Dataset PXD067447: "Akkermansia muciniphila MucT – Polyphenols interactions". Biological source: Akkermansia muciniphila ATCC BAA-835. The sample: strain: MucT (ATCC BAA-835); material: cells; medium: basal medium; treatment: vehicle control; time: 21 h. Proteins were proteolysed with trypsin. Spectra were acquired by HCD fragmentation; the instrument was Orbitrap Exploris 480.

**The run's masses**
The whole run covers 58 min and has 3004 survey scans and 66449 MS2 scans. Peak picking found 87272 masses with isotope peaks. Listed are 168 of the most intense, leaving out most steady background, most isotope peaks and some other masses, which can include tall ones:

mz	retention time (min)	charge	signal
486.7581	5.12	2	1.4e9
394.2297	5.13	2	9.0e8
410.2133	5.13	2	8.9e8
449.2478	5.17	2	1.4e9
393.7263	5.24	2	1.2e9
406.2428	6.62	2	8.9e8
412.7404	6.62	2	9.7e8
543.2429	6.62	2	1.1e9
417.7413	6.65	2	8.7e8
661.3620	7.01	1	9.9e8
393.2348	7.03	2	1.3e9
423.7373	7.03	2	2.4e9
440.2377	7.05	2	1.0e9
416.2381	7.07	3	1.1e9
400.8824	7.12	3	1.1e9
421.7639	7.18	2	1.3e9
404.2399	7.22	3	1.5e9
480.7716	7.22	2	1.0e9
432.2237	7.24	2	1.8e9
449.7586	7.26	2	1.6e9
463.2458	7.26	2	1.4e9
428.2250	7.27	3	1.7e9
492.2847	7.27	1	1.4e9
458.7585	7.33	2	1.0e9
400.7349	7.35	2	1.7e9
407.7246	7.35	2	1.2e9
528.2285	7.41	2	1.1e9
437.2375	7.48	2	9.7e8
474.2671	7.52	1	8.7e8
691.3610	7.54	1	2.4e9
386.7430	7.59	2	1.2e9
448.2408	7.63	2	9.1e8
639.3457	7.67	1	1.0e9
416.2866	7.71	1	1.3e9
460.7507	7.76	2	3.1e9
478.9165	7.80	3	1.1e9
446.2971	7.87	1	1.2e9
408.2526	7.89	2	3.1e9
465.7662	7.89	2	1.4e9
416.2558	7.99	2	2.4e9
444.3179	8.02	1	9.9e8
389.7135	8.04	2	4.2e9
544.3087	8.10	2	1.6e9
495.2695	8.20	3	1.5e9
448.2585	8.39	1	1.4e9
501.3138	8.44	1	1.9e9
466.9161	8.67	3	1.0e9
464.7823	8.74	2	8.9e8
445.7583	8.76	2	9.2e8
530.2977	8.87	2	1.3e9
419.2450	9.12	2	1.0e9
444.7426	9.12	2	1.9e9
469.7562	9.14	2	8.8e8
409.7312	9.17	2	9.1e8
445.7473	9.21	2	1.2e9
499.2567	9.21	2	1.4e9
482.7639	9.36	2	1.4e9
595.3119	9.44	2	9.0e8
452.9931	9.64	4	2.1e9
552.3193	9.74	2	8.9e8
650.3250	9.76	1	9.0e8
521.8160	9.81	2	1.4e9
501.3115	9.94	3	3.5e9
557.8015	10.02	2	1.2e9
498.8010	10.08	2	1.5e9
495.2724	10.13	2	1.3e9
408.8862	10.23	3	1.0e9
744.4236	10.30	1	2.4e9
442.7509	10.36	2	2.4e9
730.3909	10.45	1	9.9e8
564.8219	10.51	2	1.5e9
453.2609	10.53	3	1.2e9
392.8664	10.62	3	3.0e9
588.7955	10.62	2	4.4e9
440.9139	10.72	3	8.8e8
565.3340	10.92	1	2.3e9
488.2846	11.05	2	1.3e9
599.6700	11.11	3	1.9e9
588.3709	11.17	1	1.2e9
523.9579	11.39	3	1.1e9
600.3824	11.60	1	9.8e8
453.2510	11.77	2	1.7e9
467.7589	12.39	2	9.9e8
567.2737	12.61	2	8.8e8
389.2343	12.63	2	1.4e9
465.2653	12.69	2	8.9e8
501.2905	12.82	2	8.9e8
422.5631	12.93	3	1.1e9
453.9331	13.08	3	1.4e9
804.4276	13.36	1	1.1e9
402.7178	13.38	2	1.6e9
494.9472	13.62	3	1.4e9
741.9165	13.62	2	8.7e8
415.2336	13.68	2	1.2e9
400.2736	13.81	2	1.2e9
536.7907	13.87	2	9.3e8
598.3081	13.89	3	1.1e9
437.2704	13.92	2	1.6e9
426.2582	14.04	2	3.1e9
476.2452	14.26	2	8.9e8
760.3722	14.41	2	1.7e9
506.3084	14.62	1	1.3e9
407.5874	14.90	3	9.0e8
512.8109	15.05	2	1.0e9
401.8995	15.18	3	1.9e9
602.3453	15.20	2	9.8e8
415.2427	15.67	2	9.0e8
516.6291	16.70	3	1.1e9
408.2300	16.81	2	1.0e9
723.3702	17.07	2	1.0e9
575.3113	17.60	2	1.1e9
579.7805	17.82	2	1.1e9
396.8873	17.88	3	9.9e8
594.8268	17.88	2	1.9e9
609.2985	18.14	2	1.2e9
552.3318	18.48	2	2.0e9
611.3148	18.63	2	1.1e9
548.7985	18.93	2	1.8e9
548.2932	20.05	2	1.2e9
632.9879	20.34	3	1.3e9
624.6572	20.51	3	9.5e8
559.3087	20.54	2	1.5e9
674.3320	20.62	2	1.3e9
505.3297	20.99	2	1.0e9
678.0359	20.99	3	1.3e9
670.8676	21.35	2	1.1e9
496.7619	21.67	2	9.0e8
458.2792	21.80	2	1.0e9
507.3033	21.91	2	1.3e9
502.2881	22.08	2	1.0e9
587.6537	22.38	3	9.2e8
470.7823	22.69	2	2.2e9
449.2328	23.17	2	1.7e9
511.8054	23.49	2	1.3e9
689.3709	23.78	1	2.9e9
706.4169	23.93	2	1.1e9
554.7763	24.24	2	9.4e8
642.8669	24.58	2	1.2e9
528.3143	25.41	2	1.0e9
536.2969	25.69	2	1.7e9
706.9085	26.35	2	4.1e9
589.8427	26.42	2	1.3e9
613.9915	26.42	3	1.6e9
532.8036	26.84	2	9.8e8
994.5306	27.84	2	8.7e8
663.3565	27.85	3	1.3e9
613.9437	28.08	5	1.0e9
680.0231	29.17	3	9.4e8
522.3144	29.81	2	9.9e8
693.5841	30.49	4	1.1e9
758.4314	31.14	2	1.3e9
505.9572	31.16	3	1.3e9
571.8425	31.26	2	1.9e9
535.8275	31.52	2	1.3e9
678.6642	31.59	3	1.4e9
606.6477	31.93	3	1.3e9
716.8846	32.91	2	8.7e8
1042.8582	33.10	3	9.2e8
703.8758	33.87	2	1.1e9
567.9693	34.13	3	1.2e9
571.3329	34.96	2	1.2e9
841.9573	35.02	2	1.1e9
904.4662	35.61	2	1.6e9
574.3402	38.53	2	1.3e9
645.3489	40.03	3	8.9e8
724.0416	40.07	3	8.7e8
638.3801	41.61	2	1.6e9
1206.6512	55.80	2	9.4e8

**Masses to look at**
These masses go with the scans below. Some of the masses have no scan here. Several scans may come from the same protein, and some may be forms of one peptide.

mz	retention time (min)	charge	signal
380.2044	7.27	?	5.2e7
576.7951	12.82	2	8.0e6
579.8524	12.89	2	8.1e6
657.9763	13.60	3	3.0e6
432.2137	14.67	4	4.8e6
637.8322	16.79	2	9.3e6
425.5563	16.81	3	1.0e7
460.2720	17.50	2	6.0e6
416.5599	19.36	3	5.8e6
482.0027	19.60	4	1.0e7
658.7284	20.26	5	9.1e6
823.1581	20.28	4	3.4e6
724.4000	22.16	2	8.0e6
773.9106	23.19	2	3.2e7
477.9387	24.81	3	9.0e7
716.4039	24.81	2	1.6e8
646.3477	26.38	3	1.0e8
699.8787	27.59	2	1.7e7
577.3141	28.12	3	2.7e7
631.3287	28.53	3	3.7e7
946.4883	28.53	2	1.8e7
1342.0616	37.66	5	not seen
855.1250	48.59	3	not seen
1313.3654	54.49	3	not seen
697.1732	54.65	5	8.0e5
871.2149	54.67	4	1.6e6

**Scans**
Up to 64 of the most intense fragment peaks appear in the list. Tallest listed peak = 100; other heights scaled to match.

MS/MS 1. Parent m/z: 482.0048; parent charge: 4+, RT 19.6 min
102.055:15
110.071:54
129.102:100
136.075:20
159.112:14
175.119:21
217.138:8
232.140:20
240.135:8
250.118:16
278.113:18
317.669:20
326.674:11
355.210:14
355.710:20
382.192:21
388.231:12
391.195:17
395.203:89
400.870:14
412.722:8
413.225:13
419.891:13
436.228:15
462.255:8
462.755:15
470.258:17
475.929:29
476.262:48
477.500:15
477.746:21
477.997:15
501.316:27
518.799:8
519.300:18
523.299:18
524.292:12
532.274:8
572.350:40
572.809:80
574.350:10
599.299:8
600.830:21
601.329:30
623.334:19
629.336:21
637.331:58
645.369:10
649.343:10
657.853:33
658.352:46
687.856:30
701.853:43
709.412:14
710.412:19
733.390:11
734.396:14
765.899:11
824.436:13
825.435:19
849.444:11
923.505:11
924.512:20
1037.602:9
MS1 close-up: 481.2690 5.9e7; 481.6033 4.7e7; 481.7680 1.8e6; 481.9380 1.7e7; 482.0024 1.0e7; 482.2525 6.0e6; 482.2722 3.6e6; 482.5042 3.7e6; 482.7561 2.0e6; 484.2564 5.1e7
Interpretation: LIRFDREVDEEKYGR (prob. 99%)
Source protein: S-adenosylmethionine:tRNA ribosyltransferase-isomerase (queA, B2UQ15)
Marked peaks: 102.055 is E immonium; 136.075 is Y immonium; 175.119 is y1; 232.140 is y2; 317.669 is y5-18^2+; 326.674 is y5^2+; 382.192 is y6-18^2+; 391.195 is y6^2+; 395.203 is y3; 477.500 is precursor-18^4+; 477.746 is precursor-17^4+; 477.997 is precursor-17^4+ 13C; 523.299 is y4; 572.809 is b9^2+; 637.331 is b10^2+; 645.369 is b5; 701.853 is b11^2+; 765.899 is b12^2+
Likely also present: KNYIVDHALNVR, charge 3, m/z 481.27; its peaks: 388.231 is y3; 501.316 is y4; 572.350 is y5; 709.412 is y6; 733.390 is b6; 824.436 is y7; 923.505 is y8

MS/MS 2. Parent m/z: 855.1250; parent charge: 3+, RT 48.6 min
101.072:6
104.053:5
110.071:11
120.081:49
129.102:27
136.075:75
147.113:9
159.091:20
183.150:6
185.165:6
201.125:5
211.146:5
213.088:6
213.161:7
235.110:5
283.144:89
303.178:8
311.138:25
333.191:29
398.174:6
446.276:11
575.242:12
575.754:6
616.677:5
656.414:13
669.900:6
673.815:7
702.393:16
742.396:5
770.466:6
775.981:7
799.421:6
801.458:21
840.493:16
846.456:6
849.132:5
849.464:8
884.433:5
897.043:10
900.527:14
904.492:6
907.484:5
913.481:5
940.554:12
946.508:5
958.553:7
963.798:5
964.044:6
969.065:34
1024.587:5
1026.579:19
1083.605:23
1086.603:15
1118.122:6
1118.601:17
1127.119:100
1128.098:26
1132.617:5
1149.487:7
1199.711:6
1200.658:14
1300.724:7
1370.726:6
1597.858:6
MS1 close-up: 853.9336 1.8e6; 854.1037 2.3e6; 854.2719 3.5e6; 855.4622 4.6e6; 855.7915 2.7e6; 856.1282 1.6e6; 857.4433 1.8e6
Interpretation: YFSNDGSIEIVRAEVLNPLLWK (prob. 99%)
Source protein: S-adenosylmethionine:tRNA ribosyltransferase-isomerase (queA, B2UQ15)
Marked peaks: 120.081 is F immonium; 129.102 is y1-18; 136.075 is Y immonium; 147.113 is y1; 159.091 is W immonium; 183.150 is int(PL-28); 185.165 is int(IV-28); 201.125 is int(SI); 211.146 is int(PL); 213.161 is int(IV); 235.110 is int(FS); 283.144 is a2; 311.138 is b2; 333.191 is y2; 398.174 is b3; 446.276 is y3; 656.414 is y5; 669.900 is y11^2+; 770.466 is y6; 775.981 is y13^2+; 840.493 is y14^2+; 849.132 is precursor-18^3+; 849.464 is precursor-17^3+; 897.043 is y15^2+; 940.554 is y16^2+; 969.065 is y17^2+; 1026.579 is y18^2+; 1083.605 is y19^2+; 1118.122 is y20-18^2+; 1118.601 is y20-17^2+; 1127.119 is y20^2+; 1200.658 is y21^2+

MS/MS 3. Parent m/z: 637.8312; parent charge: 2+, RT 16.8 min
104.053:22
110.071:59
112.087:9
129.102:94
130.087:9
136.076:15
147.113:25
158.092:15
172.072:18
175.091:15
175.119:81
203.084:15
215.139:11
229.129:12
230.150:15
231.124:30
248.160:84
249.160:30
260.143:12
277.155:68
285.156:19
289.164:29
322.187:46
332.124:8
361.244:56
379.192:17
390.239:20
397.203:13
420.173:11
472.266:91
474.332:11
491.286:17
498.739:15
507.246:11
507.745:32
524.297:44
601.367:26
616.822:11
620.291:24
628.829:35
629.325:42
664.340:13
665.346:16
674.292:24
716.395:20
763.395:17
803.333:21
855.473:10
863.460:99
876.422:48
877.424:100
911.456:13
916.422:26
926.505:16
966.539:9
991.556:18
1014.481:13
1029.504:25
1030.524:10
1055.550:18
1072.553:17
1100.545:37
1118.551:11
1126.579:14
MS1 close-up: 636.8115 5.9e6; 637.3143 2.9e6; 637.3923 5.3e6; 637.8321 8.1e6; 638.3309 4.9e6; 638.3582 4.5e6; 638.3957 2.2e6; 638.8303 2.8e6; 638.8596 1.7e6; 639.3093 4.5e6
Interpretation: MAEARDELLAR (prob. 99%)
Source protein: Transporter, hydrophobe/amphiphile efflux-1 (HAE1) family (Amuc_0890, B2UQI8)
Marked peaks: 104.053 is M immonium; 112.087 is R-17 immonium; 158.092 is y1-17; 175.091 is a2; 175.119 is y1; 203.084 is b2; 229.129 is y2-17; 332.124 is b3; 472.266 is y8^2+; 601.367 is y5; 628.829 is precursor-18^2+; 629.325 is precursor-17^2+; 674.292 is b6; 716.395 is y6; 803.333 is b7; 855.473 is y7-17; 916.422 is b8; 926.505 is y8-17; 1029.504 is b9; 1055.550 is y9-17; 1100.545 is b10; 1126.579 is y10-17

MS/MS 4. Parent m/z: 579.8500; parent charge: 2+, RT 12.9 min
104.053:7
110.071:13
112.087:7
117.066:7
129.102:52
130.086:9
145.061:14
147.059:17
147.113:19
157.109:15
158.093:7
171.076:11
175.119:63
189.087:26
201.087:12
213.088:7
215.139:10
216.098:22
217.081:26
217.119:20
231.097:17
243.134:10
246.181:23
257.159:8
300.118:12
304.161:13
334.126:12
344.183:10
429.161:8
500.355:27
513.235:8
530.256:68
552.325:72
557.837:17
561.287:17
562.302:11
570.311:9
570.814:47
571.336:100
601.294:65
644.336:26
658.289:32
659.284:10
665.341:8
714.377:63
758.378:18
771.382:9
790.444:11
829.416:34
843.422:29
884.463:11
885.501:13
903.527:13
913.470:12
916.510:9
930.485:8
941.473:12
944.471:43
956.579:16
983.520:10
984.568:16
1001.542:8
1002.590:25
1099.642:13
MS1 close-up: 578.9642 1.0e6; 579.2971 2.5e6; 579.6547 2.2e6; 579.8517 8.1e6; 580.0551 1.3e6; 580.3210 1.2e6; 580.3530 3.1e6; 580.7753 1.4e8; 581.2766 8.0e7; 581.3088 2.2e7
Interpretation: RVIAVGTTSVR (prob. 99%)
Source protein: S-adenosylmethionine:tRNA ribosyltransferase-isomerase (queA, B2UQ15)
Marked peaks: 112.087 is R-17 immonium; 157.109 is y1-18; 158.093 is y1-17; 175.119 is y1; 257.159 is y2-17; 571.336 is precursor-17^2+; 790.444 is y8; 885.501 is b9; 903.527 is y9; 984.568 is b10; 1002.590 is y10
Likely also present: SETELAPEER, charge 2, m/z 580.78; its peaks: 217.081 is b2; 304.161 is y2; 530.256 is y4; 601.294 is y5; 714.377 is y6; 843.422 is y7; 944.471 is y8

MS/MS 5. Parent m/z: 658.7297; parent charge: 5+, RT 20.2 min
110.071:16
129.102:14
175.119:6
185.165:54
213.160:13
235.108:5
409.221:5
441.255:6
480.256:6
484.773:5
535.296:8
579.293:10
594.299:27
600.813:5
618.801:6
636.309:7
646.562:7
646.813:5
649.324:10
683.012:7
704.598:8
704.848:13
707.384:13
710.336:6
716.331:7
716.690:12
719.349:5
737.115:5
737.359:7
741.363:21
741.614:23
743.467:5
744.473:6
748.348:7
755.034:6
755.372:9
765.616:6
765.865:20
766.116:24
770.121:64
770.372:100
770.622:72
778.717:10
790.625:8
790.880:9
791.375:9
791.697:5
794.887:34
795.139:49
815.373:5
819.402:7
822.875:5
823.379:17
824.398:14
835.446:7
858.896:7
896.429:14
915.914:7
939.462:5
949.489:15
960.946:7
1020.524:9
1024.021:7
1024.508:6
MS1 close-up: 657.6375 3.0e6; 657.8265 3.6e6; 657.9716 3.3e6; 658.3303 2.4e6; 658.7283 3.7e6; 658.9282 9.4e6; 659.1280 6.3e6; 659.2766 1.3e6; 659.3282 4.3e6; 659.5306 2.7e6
Interpretation: IVDFKTDHADTPEQLREHHANQLNAYAR (prob. 99%)
Source protein: DNA 3'-5' helicase (Amuc_1561, B2ULJ5)
Marked peaks: 110.071 is H immonium; 175.119 is y1; 185.165 is a2; 213.160 is b2; 409.221 is y3; 480.256 is y4; 579.293 is y10^2+; 594.299 is y5; 683.012 is y17^3+; 707.384 is y6; 716.690 is y18^3+; 755.034 is y19^3+; 755.372 is y19^3+ 13C; 778.717 is y20^3+; 824.398 is y21^3+; 835.446 is y7; 896.429 is y23^3+; 939.462 is b8-17; 949.489 is y8; 1020.524 is y9; 1024.021 is y17^2+

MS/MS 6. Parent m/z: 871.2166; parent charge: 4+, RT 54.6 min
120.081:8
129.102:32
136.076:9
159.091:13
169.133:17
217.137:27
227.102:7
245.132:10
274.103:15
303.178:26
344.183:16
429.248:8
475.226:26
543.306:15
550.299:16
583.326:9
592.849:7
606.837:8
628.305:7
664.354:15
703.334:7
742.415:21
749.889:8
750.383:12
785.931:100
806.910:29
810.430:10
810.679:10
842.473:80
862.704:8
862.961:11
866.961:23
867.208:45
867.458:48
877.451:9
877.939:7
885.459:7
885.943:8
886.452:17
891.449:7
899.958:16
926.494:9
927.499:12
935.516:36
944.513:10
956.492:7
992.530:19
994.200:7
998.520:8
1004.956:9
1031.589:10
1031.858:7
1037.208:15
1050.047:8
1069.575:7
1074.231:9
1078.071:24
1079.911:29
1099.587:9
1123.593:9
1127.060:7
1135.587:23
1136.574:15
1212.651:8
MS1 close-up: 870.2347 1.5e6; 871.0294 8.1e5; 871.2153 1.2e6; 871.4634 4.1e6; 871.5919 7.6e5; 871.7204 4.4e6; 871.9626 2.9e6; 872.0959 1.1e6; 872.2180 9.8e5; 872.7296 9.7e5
Interpretation: IMKEQRIEAIDGNNWISGIIDRLILDGDGAR (prob. 90%)
Source protein: DNA 3'-5' helicase (Amuc_1561, B2ULJ5)
Marked peaks: 159.091 is W immonium; 217.137 is a2; 245.132 is b2; 303.178 is y3; 475.226 is y5; 543.306 is y10^2+; 550.299 is b9^2+; 606.837 is b10^2+; 664.354 is b11^2+; 703.334 is y7; 742.415 is y14^2+; 749.889 is b13^2+; 785.931 is y15^2+; 806.910 is b14^2+; 842.473 is y16^2+; 866.961 is precursor-17^4+; 867.208 is precursor-17^4+ 13C; 867.458 is precursor-17^4+ 13C2; 891.449 is b15-17^2+; 899.958 is b15^2+; 926.494 is y17-18^2+; 935.516 is y17^2+; 956.492 is b16^2+; 992.530 is y18^2+; 994.200 is y27^3+; 1037.208 is y28^3+; 1078.071 is y20^2+; 1079.911 is y29^3+; 1099.587 is b9; 1123.593 is y30^3+; 1127.060 is y21-17^2+; 1135.587 is y21^2+

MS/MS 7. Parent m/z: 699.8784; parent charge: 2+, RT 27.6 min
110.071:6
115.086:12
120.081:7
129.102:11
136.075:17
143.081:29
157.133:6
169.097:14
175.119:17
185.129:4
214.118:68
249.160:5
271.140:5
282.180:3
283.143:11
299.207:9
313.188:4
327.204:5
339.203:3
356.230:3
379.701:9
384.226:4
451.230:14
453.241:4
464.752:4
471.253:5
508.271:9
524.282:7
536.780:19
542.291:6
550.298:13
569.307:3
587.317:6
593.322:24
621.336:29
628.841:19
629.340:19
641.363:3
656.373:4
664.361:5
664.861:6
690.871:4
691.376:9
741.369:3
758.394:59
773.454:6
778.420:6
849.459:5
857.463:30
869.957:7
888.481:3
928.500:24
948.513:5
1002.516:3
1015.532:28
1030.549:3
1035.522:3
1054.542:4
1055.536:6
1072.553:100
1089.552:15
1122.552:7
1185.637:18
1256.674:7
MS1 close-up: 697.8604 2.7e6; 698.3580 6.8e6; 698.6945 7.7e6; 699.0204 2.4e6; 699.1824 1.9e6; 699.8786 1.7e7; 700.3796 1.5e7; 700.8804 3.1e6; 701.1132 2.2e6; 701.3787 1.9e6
Interpretation: AAALGSAVHAVFER (prob. 99%)
Source protein: DNA 3'-5' helicase (Amuc_1561, B2ULJ5)
Marked peaks: 110.071 is H immonium; 115.086 is a2; 120.081 is F immonium; 143.081 is b2; 157.133 is int(AL-28); 175.119 is y1; 185.129 is int(AL); 214.118 is b3; 299.207 is a4; 313.188 is int(AALG); 327.204 is b4; 356.230 is a5; 384.226 is b5; 451.230 is y3; 453.241 is b6-18; 464.752 is y8^2+; 471.253 is b6; 508.271 is y9^2+; 524.282 is b7-18; 536.780 is y10^2+; 542.291 is b7; 550.298 is y4; 593.322 is y11^2+; 621.336 is y5; 628.841 is y12^2+; 629.340 is y12^2+ 13C; 641.363 is b8; 664.361 is y13^2+; 664.861 is y13^2+ 13C; 690.871 is precursor-18^2+; 741.369 is y6-17; 758.394 is y6; 778.420 is b9; 849.459 is b10; 857.463 is y7; 928.500 is y8; 1015.532 is y9; 1054.542 is y10-18; 1055.536 is y10-17; 1072.553 is y10; 1185.637 is y11; 1256.674 is y12

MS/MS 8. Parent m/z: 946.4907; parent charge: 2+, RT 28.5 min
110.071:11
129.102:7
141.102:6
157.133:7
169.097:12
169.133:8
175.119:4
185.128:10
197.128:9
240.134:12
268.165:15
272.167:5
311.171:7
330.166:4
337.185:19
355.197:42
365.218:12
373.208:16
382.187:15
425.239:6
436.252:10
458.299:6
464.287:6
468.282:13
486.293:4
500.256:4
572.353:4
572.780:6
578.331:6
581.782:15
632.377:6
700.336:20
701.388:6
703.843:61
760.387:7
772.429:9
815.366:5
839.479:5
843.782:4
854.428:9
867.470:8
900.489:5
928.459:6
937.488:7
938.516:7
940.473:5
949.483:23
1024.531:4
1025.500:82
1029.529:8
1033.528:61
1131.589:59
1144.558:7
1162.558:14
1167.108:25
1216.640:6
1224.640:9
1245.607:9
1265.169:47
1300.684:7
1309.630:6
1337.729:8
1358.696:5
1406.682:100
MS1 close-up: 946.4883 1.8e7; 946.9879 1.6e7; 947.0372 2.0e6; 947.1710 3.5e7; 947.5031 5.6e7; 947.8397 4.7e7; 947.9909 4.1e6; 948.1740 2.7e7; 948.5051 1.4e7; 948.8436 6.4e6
Interpretation: AISTIPFHPLDAENNPR (prob. 99%)
Source protein: PA14 domain-containing protein (Amuc_1342, B2UKP3)
Marked peaks: 110.071 is H immonium; 157.133 is a2; 175.119 is y1; 185.128 is b2; 355.197 is b4-18; 373.208 is b4; 382.187 is int(PFH); 425.239 is b8-18^2+; 458.299 is a5; 468.282 is b5-18; 486.293 is b5; 500.256 is y4; 572.780 is y10-18^2+; 581.782 is y10^2+; 700.336 is y6; 703.843 is y12^2+; 760.387 is y13^2+; 815.366 is y7; 839.479 is a8; 854.428 is y15^2+; 867.470 is b8; 937.488 is precursor-18^2+; 1025.500 is y9; 1144.558 is y10-18; 1162.558 is y10; 1309.630 is y11; 1406.682 is y12
Likely also present: AAPAPVAPVPAPAKNELTDEQAEAIAAAR, charge 3, m/z 947.17; its peaks: 240.134 is b3; 311.171 is b4; 572.353 is y6; 578.331 is b7; 772.429 is y8; 900.489 is y9; 1029.529 is y10; 1245.607 is y12; 1358.696 is y13

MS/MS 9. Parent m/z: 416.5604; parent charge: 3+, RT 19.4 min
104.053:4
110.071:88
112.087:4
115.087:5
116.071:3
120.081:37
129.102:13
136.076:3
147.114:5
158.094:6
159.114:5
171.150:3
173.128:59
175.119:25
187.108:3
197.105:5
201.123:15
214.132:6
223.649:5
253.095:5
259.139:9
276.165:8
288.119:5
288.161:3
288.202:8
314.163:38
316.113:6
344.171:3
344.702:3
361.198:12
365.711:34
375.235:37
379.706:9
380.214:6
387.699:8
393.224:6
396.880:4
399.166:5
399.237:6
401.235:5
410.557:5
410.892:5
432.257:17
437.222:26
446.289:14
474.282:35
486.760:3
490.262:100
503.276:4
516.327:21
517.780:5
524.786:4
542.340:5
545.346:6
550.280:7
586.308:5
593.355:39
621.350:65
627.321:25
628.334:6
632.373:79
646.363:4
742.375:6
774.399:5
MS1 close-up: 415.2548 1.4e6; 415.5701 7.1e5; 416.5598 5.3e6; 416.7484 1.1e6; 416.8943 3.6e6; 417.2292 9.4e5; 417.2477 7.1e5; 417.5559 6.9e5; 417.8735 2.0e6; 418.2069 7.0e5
Interpretation: GRFLFHDVTR (prob. 99%)
Source protein: DNA 3'-5' helicase (Amuc_1561, B2ULJ5)
Marked peaks: 110.071 is H immonium; 112.087 is R-17 immonium; 120.081 is F immonium; 158.094 is y1-17; 173.128 is int(VT-28); 175.119 is y1; 197.105 is b2-17; 201.123 is int(VT); 214.132 is b2; 253.095 is int(HD); 259.139 is y2-17; 276.165 is y2; 314.163 is y5^2+; 344.171 is b3-17; 361.198 is b3; 375.235 is y3; 379.706 is b6^2+; 387.699 is y6^2+; 410.557 is precursor-18^3+; 410.892 is precursor-18^3+ 13C; 437.222 is b7^2+; 446.289 is a4; 474.282 is b4; 486.760 is b8^2+; 490.262 is y4; 517.780 is y8^2+; 593.355 is a5; 621.350 is b5; 627.321 is y5

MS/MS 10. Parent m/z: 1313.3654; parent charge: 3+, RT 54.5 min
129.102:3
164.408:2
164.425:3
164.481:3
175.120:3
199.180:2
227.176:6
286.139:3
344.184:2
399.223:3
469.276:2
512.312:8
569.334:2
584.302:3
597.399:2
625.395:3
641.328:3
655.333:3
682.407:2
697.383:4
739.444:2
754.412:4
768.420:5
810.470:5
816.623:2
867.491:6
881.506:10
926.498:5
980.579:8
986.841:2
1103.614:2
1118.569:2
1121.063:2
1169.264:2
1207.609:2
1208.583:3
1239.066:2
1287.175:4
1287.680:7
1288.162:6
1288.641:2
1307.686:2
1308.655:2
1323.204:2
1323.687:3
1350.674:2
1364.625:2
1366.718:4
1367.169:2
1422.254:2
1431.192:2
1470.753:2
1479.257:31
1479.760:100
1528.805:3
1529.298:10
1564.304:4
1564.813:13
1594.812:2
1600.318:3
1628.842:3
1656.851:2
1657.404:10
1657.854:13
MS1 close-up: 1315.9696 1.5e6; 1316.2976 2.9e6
Interpretation: IIIGDIGGAAVPESAPIN(deam)AGVVAEDAFRTPEEFASIALR (prob. 35%) / other (prob. 65%)
Source protein: Transporter, hydrophobe/amphiphile efflux-1 (HAE1) family (Amuc_0890, B2UQI8), if the peptide is right
Marked peaks: 175.120 is y1; 199.180 is a2; 227.176 is b2; 286.139 is int(IGD); 399.223 is int(IIGD); 512.312 is b5; 597.399 is a6; 625.395 is b6; 682.407 is b7; 739.444 is b8; 810.470 is b9; 881.506 is b10; 980.579 is b11; 1287.680 is y24^2+; 1307.686 is precursor-17^3+; 1323.204 is y25^2+; 1366.718 is y26^2+; 1431.192 is y27^2+; 1470.753 is y28-18^2+; 1479.760 is y28^2+; 1529.298 is y29^2+; 1564.813 is y30^2+; 1600.318 is y31^2+; 1628.842 is y32^2+

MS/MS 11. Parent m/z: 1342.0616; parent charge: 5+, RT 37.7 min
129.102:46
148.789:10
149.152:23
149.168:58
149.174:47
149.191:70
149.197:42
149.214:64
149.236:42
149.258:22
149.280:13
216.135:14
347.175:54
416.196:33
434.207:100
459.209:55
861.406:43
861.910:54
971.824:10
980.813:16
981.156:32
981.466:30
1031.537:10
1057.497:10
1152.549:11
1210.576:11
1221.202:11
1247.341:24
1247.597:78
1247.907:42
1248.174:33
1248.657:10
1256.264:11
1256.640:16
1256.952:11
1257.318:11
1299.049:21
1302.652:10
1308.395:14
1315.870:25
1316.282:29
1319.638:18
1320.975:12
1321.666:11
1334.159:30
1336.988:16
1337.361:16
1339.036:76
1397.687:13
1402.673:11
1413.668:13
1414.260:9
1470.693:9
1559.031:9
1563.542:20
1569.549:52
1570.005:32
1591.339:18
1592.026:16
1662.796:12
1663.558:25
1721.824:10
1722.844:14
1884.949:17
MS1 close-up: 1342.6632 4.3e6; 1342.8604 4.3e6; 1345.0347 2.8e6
Interpretation: not identified

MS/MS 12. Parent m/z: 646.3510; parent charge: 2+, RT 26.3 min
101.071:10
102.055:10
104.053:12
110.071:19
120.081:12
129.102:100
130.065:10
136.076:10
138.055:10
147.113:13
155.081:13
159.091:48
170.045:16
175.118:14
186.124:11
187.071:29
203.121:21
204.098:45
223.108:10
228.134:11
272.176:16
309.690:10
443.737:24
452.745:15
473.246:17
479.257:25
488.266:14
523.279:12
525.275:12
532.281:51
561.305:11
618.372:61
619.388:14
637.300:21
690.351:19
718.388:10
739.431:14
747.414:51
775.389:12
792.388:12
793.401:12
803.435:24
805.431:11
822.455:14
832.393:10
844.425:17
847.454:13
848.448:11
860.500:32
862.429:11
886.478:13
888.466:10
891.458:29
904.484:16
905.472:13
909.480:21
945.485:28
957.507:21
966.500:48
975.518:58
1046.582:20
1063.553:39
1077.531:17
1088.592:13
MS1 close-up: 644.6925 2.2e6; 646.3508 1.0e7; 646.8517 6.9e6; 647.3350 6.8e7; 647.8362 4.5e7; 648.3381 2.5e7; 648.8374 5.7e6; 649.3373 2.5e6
Interpretation: AM(ox)TKLEITAINA (prob. 99%)
Source protein: Large ribosomal subunit protein bL21 (rplU, B2UNV2)
Marked peaks: 102.055 is E immonium; 104.053 is M immonium; 155.081 is b2-64; 187.071 is y2-17; 204.098 is y2; 443.737 is b8-18^2+; 452.745 is b8^2+; 479.257 is b9-18^2+; 488.266 is b9^2+; 561.305 is b5; 690.351 is b6; 739.431 is b7-64; 803.435 is b7; 886.478 is b8-18; 904.484 is b8; 957.507 is b9-18; 975.518 is b9; 1088.592 is b10
Likely also present: KFKDGDTVWIEPFRAK, charge 3, m/z 646.35; its peaks: 147.113 is y1; 618.372 is y5; 747.414 is y6; 792.388 is b7; 860.500 is y7; 891.458 is b8; 1046.582 is y8

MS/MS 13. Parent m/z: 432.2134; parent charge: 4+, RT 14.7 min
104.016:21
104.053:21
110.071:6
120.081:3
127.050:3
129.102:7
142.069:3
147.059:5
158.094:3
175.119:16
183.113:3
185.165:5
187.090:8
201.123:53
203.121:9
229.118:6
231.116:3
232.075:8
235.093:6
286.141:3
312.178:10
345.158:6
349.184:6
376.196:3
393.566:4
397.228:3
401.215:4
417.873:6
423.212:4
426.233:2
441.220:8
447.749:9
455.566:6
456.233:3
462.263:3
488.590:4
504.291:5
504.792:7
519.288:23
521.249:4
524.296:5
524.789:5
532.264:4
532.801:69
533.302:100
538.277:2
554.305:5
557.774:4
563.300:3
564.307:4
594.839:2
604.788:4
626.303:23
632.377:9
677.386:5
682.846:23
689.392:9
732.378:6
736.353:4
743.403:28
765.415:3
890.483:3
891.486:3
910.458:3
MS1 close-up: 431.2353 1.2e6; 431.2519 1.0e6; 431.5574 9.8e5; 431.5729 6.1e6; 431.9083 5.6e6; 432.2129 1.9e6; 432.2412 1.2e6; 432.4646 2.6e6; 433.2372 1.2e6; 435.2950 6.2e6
Interpretation: MMVIHRDTGMIEHR (prob. 99%)
Source protein: S-adenosylmethionine:tRNA ribosyltransferase-isomerase (queA, B2UQ15)
Marked peaks: 104.053 is M immonium; 110.071 is H immonium; 158.094 is y1-17; 175.119 is y1; 229.118 is y5^3+; 235.093 is a2; 312.178 is y2; 376.196 is b6-17^2+; 417.873 is y10^3+; 423.212 is y3-18; 441.220 is y3; 455.566 is y11^3+; 488.590 is y12^3+; 521.249 is b9^2+; 532.264 is y13^3+; 554.305 is y4; 557.774 is y9^2+; 626.303 is y10^2+; 682.846 is y11^2+; 732.378 is y12^2+

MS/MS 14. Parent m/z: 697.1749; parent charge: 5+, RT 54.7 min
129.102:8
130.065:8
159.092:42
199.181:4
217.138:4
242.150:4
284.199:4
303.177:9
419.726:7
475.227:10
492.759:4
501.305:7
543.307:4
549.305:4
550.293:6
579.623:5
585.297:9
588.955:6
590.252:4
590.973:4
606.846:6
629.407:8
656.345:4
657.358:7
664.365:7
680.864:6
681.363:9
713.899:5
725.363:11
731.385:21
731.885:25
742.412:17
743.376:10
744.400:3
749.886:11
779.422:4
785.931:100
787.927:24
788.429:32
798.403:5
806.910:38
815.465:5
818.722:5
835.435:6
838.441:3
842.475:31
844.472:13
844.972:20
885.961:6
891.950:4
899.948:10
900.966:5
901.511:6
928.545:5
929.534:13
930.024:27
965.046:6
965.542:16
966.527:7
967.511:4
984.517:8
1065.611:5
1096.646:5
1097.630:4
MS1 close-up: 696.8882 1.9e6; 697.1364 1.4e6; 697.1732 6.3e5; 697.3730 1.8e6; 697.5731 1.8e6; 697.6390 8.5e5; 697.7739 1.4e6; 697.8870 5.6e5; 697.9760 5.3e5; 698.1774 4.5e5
Same neutral mass as scan 6, at another charge and at about the same time. Shared peaks include scan 6's b14^2+, b15^2+, y3, y5, y10^2+, y14^2+, y15^2+ and y16^2+.
Interpretation: IMKEQRIEAIDGNNWISGIIDRLILDGDGAR (prob. 90%)
Source protein: DNA 3'-5' helicase (Amuc_1561, B2ULJ5)
Marked peaks: 159.092 is W immonium; 217.138 is a2; 284.199 is int(GII); 303.177 is y3; 475.227 is y5; 543.307 is y10^2+; 550.293 is b9^2+; 590.252 is y6; 606.846 is b10^2+; 657.358 is y12^2+; 664.365 is b11^2+; 713.899 is y13^2+; 742.412 is y14^2+; 749.886 is b13^2+; 785.931 is y15^2+; 798.403 is y8-18; 806.910 is b14^2+; 842.475 is y16^2+; 899.948 is b15^2+
Likely also present: SALQNAASIAGLLLTTECVIADKPEKK, charge 4, m/z 696.89; its peaks: 501.305 is y4; 585.297 is b6; 815.465 is y7; 928.545 is y8; 984.517 is b11

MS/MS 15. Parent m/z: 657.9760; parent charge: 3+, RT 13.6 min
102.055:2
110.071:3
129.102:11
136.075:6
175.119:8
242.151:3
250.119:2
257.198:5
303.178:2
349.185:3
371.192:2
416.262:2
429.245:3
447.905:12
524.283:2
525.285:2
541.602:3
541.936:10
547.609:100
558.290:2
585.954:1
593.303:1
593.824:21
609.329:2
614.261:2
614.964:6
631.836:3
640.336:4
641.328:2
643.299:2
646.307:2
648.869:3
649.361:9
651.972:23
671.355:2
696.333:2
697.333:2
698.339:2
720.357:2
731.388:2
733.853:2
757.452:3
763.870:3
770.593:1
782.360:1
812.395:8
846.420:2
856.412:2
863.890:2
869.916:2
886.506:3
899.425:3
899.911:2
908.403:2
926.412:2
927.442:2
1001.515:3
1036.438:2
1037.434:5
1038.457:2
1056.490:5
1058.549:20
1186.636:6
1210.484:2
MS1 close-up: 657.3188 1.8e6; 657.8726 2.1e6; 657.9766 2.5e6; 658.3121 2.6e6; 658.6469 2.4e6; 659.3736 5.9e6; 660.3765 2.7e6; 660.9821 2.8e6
Interpretation: ESDPSDRERYQTVYAR (prob. 90%)
Source protein: S-adenosylmethionine:tRNA ribosyltransferase-isomerase (queA, B2UQ15)
Marked peaks: 102.055 is a1; 136.075 is Y immonium; 175.119 is y1; 547.609 is y13^3+; 585.954 is y14^3+; 593.303 is y9^2+; 609.329 is y5; 614.964 is y15^3+; 651.972 is precursor-18^3+; 671.355 is y10^2+; 720.357 is y6-17; 763.870 is y12-17^2+; 782.360 is b13^2+; 812.395 is y13-17^2+; 863.890 is b14^2+; 869.916 is y14-17^2+

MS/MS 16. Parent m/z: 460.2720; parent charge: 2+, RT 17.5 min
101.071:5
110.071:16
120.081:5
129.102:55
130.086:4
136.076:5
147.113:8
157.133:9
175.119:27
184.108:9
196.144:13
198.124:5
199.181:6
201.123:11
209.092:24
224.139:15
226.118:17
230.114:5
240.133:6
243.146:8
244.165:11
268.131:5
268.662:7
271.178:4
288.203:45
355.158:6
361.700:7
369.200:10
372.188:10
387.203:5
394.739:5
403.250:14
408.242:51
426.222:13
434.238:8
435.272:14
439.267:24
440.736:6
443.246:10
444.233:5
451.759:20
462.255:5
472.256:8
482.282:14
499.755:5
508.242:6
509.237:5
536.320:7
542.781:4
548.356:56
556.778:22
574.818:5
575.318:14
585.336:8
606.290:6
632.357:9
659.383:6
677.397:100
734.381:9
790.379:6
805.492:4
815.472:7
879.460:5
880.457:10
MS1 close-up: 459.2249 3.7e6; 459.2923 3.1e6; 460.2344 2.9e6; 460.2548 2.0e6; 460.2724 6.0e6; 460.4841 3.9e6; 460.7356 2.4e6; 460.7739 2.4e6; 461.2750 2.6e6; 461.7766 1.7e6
Interpretation: NKELFLR (prob. 99%)
Source protein: DNA 3'-5' helicase (Amuc_1561, B2ULJ5)
Marked peaks: 120.081 is F immonium; 175.119 is y1; 226.118 is b2-17; 243.146 is b2; 271.178 is y2-17; 288.203 is y2; 355.158 is b3-17; 372.188 is b3; 394.739 is y6-17^2+; 403.250 is y6^2+; 435.272 is y3; 451.759 is precursor-17^2+; 548.356 is y4; 659.383 is y5-18; 677.397 is y5; 805.492 is y6

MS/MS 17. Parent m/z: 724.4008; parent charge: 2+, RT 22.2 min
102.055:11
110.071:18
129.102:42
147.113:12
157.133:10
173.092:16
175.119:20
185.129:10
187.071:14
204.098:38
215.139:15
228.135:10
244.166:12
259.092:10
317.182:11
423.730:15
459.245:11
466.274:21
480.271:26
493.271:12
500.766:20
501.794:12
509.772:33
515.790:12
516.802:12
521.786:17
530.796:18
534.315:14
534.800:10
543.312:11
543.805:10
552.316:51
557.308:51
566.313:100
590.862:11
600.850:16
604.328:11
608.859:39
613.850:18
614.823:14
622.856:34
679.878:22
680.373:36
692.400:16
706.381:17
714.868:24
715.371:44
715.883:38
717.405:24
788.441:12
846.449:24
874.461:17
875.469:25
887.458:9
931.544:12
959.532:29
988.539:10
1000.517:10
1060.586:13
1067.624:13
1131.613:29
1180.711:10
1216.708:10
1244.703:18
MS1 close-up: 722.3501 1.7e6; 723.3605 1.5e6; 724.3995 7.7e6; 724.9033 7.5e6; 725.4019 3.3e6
Compared with scan 12, the neutral mass is about 156.10 Da heavier. Shared peaks include that scan's y2. Shifted by that mass, divided by the ion's charge: scan 12's b5 to 717.405 (b6 here), b6 to 846.449 (b7 here), b7 to 959.532 (b8 here), b8 to 1060.586 (b9 here), b8^2+ to 530.796 (b9^2+ here).
Interpretation: RAM(ox)TKLEITAINA (prob. 99%)
Source protein: Large ribosomal subunit protein bL21 (rplU, B2UNV2)
Marked peaks: 102.055 is E immonium; 157.133 is int(AI-28); 173.092 is int(TA); 185.129 is int(AI); 187.071 is y2-17; 204.098 is y2; 215.139 is int(IT); 228.135 is int(IN); 317.182 is y3; 423.730 is b7^2+; 480.271 is b8^2+; 521.786 is b9-18^2+; 530.796 is b9^2+; 557.308 is b10-18^2+; 566.313 is b10^2+; 604.328 is b5; 613.850 is b11-18^2+; 622.856 is b11^2+; 679.878 is b12^2+; 692.400 is precursor-64^2+; 715.883 is precursor-17^2+; 717.405 is b6; 846.449 is b7; 931.544 is a8; 959.532 is b8; 1060.586 is b9; 1067.624 is b10-64; 1131.613 is b10; 1180.711 is b11-64; 1216.708 is a11; 1244.703 is b11

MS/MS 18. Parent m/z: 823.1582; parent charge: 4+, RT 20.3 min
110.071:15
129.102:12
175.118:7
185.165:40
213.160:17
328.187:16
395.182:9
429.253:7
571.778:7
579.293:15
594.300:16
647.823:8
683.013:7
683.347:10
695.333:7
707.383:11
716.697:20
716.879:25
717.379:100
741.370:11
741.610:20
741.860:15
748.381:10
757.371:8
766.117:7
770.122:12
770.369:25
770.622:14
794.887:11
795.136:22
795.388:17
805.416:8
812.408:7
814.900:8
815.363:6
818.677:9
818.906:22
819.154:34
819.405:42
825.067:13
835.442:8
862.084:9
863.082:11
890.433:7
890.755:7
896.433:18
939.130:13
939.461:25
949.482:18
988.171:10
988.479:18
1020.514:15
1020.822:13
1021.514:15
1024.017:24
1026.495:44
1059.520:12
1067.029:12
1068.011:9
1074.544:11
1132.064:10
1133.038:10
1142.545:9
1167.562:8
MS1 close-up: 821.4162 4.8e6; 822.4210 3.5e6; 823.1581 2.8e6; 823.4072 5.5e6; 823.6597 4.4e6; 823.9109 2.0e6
Same neutral mass as scan 5, at another charge and at about the same time. Shared peaks include scan 5's y7, y8, y9, y10^2+, y17^2+, y17^3+, y18^3+ and y23^3+.
Interpretation: IVDFKTDHADTPEQLREHHANQLNAYAR (prob. 99%)
Source protein: DNA 3'-5' helicase (Amuc_1561, B2ULJ5)
Marked peaks: 110.071 is H immonium; 175.118 is y1; 185.165 is a2; 213.160 is b2; 328.187 is b3; 571.778 is b10^2+; 579.293 is y10^2+; 594.300 is y5; 647.823 is y11^2+; 683.013 is y17^3+; 683.347 is y17^3+ 13C; 707.383 is y6; 716.697 is y18^3+; 757.371 is b19^3+; 770.122 is y26^4+; 770.369 is y26^4+ 13C; 770.622 is y26^4+ 13C2; 794.887 is y27^4+; 795.136 is y27^4+ 13C; 795.388 is y27^4+ 13C2; 818.906 is precursor-17^4+; 819.154 is precursor-17^4+ 13C; 819.405 is precursor-17^4+ 13C2; 835.442 is y7; 896.433 is y23^3+; 939.130 is y24^3+; 939.461 is b8-17; 949.482 is y8; 1020.514 is y9; 1021.514 is y9 13C; 1024.017 is y17^2+; 1026.495 is y26^3+; 1059.520 is y27^3+; 1067.029 is b18^2+; 1074.544 is y18^2+; 1132.064 is y19^2+; 1142.545 is b10; 1167.562 is y20^2+

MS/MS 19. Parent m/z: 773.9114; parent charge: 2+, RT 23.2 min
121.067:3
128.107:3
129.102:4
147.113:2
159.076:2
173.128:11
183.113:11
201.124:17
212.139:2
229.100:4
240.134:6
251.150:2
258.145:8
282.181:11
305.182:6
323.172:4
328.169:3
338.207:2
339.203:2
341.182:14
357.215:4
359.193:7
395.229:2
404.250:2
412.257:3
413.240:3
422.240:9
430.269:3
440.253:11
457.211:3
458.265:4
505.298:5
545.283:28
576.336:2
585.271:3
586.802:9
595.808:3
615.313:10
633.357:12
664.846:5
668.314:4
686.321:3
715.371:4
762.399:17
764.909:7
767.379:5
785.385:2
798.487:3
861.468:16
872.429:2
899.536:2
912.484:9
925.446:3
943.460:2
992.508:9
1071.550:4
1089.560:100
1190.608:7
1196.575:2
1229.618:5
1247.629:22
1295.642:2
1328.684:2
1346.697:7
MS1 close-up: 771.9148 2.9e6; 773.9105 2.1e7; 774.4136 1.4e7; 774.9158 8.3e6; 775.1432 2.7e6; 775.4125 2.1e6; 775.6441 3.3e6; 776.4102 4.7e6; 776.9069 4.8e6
Interpretation: VTVGTPMVEGATVSAK (prob. 99%)
Source protein: Large ribosomal subunit protein bL21 (rplU, B2UNV2)
Marked peaks: 129.102 is y1-18; 147.113 is y1; 159.076 is int(GT); 173.128 is a2; 183.113 is b2-18; 201.124 is b2; 229.100 is int(PM); 240.134 is int(TVG-18); 258.145 is int(TVG); 282.181 is b3-18; 305.182 is y3; 328.169 is int(PMV); 339.203 is b4-18; 357.215 is b4; 359.193 is int(TVGT); 404.250 is y4; 430.269 is a5; 440.253 is b5-18; 457.211 is int(PMVE); 458.265 is b5; 505.298 is y5; 545.283 is y11^2+; 576.336 is y6; 585.271 is int(PMVEGA); 586.802 is y12-18^2+; 595.808 is y12^2+; 615.313 is y13-18^2+; 633.357 is y7; 664.846 is y14-18^2+; 715.371 is y15-18^2+; 762.399 is y8; 764.909 is precursor-18^2+; 861.468 is y9; 992.508 is y10; 1071.550 is y11-18; 1089.560 is y11; 1190.608 is y12; 1229.618 is y13-18; 1247.629 is y13; 1328.684 is y14-18; 1346.697 is y14

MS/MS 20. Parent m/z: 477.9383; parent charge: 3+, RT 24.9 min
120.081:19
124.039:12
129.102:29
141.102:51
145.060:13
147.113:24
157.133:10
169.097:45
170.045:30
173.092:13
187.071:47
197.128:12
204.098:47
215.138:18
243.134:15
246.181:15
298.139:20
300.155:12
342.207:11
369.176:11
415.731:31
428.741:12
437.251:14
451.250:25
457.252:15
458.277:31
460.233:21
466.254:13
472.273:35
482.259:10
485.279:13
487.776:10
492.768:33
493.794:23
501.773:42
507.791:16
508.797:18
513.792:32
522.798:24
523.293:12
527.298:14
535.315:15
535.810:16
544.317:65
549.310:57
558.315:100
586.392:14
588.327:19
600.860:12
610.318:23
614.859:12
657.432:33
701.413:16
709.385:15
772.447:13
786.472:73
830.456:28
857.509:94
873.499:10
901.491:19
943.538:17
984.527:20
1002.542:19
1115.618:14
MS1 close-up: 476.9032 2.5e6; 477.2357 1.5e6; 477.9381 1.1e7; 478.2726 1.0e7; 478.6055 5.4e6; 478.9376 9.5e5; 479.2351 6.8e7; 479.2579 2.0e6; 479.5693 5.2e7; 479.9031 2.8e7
Against scan 17, the neutral mass is about 15.99 Da lighter. Shared peaks include that scan's y2. Shifted by that mass, divided by the ion's charge: scan 17's b5 to 588.327, b6 to 701.413, b7 to 830.456, b7^2+ to 415.731, b8 to 943.538.
Interpretation: RAMTKLEITAINA (prob. 99%)
Source protein: Large ribosomal subunit protein bL21 (rplU, B2UNV2)
Marked peaks: 187.071 is y2-17; 204.098 is y2; 300.155 is y3-17; 342.207 is b6-18^2+; 415.731 is b7^2+; 460.233 is b4; 472.273 is b8^2+; 513.792 is b9-18^2+; 522.798 is b9^2+; 549.310 is b10-18^2+; 558.315 is b10^2+; 588.327 is b5; 614.859 is b11^2+; 701.413 is b6; 830.456 is b7; 943.538 is b8; 1115.618 is b10

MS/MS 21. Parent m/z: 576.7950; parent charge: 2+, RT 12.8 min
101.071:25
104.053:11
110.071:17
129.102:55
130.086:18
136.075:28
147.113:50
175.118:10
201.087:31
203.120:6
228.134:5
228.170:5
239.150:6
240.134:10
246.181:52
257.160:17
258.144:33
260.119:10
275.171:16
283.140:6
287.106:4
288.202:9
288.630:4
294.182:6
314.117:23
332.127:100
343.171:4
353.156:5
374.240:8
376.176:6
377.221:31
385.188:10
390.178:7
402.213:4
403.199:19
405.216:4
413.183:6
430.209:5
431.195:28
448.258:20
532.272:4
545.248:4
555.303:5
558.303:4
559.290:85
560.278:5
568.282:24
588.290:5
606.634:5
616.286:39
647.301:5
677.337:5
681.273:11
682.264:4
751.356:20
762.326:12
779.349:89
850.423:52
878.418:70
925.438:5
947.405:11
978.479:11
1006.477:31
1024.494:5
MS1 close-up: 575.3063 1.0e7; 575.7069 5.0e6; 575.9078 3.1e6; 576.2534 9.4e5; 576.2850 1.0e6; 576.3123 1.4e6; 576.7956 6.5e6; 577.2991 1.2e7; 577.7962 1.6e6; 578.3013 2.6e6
Interpretation: ARDMAAYVQK (prob. 99%)
Source protein: PA14 domain-containing protein (Amuc_1342, B2UKP3)
Marked peaks: 101.071 is Q immonium; 104.053 is M immonium; 129.102 is y1-18; 130.086 is y1-17; 136.075 is Y immonium; 147.113 is y1; 257.160 is y2-18; 258.144 is y2-17; 275.171 is y2; 343.171 is b3; 374.240 is y3; 390.178 is b7^2+; 431.195 is b8-17^2+; 532.272 is y9-18^2+; 545.248 is b5; 568.282 is precursor-17^2+; 588.290 is a6; 616.286 is b6; 751.356 is a7; 762.326 is b7-17; 779.349 is b7; 850.423 is a8; 878.418 is b8; 925.438 is y8; 978.479 is a9; 1006.477 is b9

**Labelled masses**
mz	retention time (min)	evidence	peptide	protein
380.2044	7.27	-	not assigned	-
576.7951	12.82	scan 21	ARDMAAYVQK	PA14 domain-containing protein (B2UKP3)
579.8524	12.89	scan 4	RVIAVGTTSVR	queA
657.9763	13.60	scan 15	ESDPSDRERYQTVYAR	queA
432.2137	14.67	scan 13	MMVIHRDTGMIEHR	queA
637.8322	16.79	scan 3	MAEARDELLAR	Transporter, hydrophobe/amphiphile efflux-1 (HAE1) family (B2UQI8)
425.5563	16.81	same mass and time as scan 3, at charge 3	MAEARDELLAR	Transporter, hydrophobe/amphiphile efflux-1 (HAE1) family (B2UQI8)
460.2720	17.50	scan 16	NKELFLR	DNA 3'-5' helicase (B2ULJ5)
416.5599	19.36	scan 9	GRFLFHDVTR	DNA 3'-5' helicase (B2ULJ5)
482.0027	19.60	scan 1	LIRFDREVDEEKYGR	queA
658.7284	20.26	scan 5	IVDFKTDHADTPEQLREHHANQLNAYAR	DNA 3'-5' helicase (B2ULJ5)
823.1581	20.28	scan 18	IVDFKTDHADTPEQLREHHANQLNAYAR	DNA 3'-5' helicase (B2ULJ5)
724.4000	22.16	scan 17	RAM(ox)TKLEITAINA	rplU
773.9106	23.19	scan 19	VTVGTPMVEGATVSAK	rplU
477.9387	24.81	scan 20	RAMTKLEITAINA	rplU
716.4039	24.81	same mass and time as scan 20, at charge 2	RAMTKLEITAINA	rplU
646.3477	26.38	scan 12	AM(ox)TKLEITAINA	rplU
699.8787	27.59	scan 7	AAALGSAVHAVFER	DNA 3'-5' helicase (B2ULJ5)
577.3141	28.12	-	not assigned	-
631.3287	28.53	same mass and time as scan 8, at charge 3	AISTIPFHPLDAENNPR	PA14 domain-containing protein (B2UKP3)
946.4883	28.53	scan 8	AISTIPFHPLDAENNPR	PA14 domain-containing protein (B2UKP3)
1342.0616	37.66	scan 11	not assigned	-
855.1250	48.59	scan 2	YFSNDGSIEIVRAEVLNPLLWK	queA
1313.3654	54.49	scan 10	IIIGDIGGAAVPESAPIN(deam)AGVVAEDAFRTPEEFASIALR (only a guess)	Transporter, hydrophobe/amphiphile efflux-1 (HAE1) family (B2UQI8), if the peptide is right
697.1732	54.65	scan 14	IMKEQRIEAIDGNNWISGIIDRLILDGDGAR	DNA 3'-5' helicase (B2ULJ5)
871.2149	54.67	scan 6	IMKEQRIEAIDGNNWISGIIDRLILDGDGAR	DNA 3'-5' helicase (B2ULJ5)

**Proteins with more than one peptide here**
- Scans 1, 2, 4, 13 and 15: 5 peptides of S-adenosylmethionine:tRNA ribosyltransferase-isomerase (queA, B2UQ15). These scans cover residues 32-45, 72-93, 127-141, 151-166 and 235-245 of its 329 residues.
- Scans 5, 6, 7, 9, 14, 16 and 18: 5 peptides of DNA 3'-5' helicase (Amuc_1561, B2ULJ5). These scans cover residues 269-275, 359-368, 909-922 and 967-1025 of its 1054 residues.
- Scans 8 and 21: 2 peptides of PA14 domain-containing protein (Amuc_1342, B2UKP3). These scans cover residues 2-18 and 241-250 of its 312 residues.
- Scans 12, 17, 19 and 20: 3 peptides of Large ribosomal subunit protein bL21 (rplU, B2UNV2). These scans cover residues 49-64 and 93-105 of its 105 residues.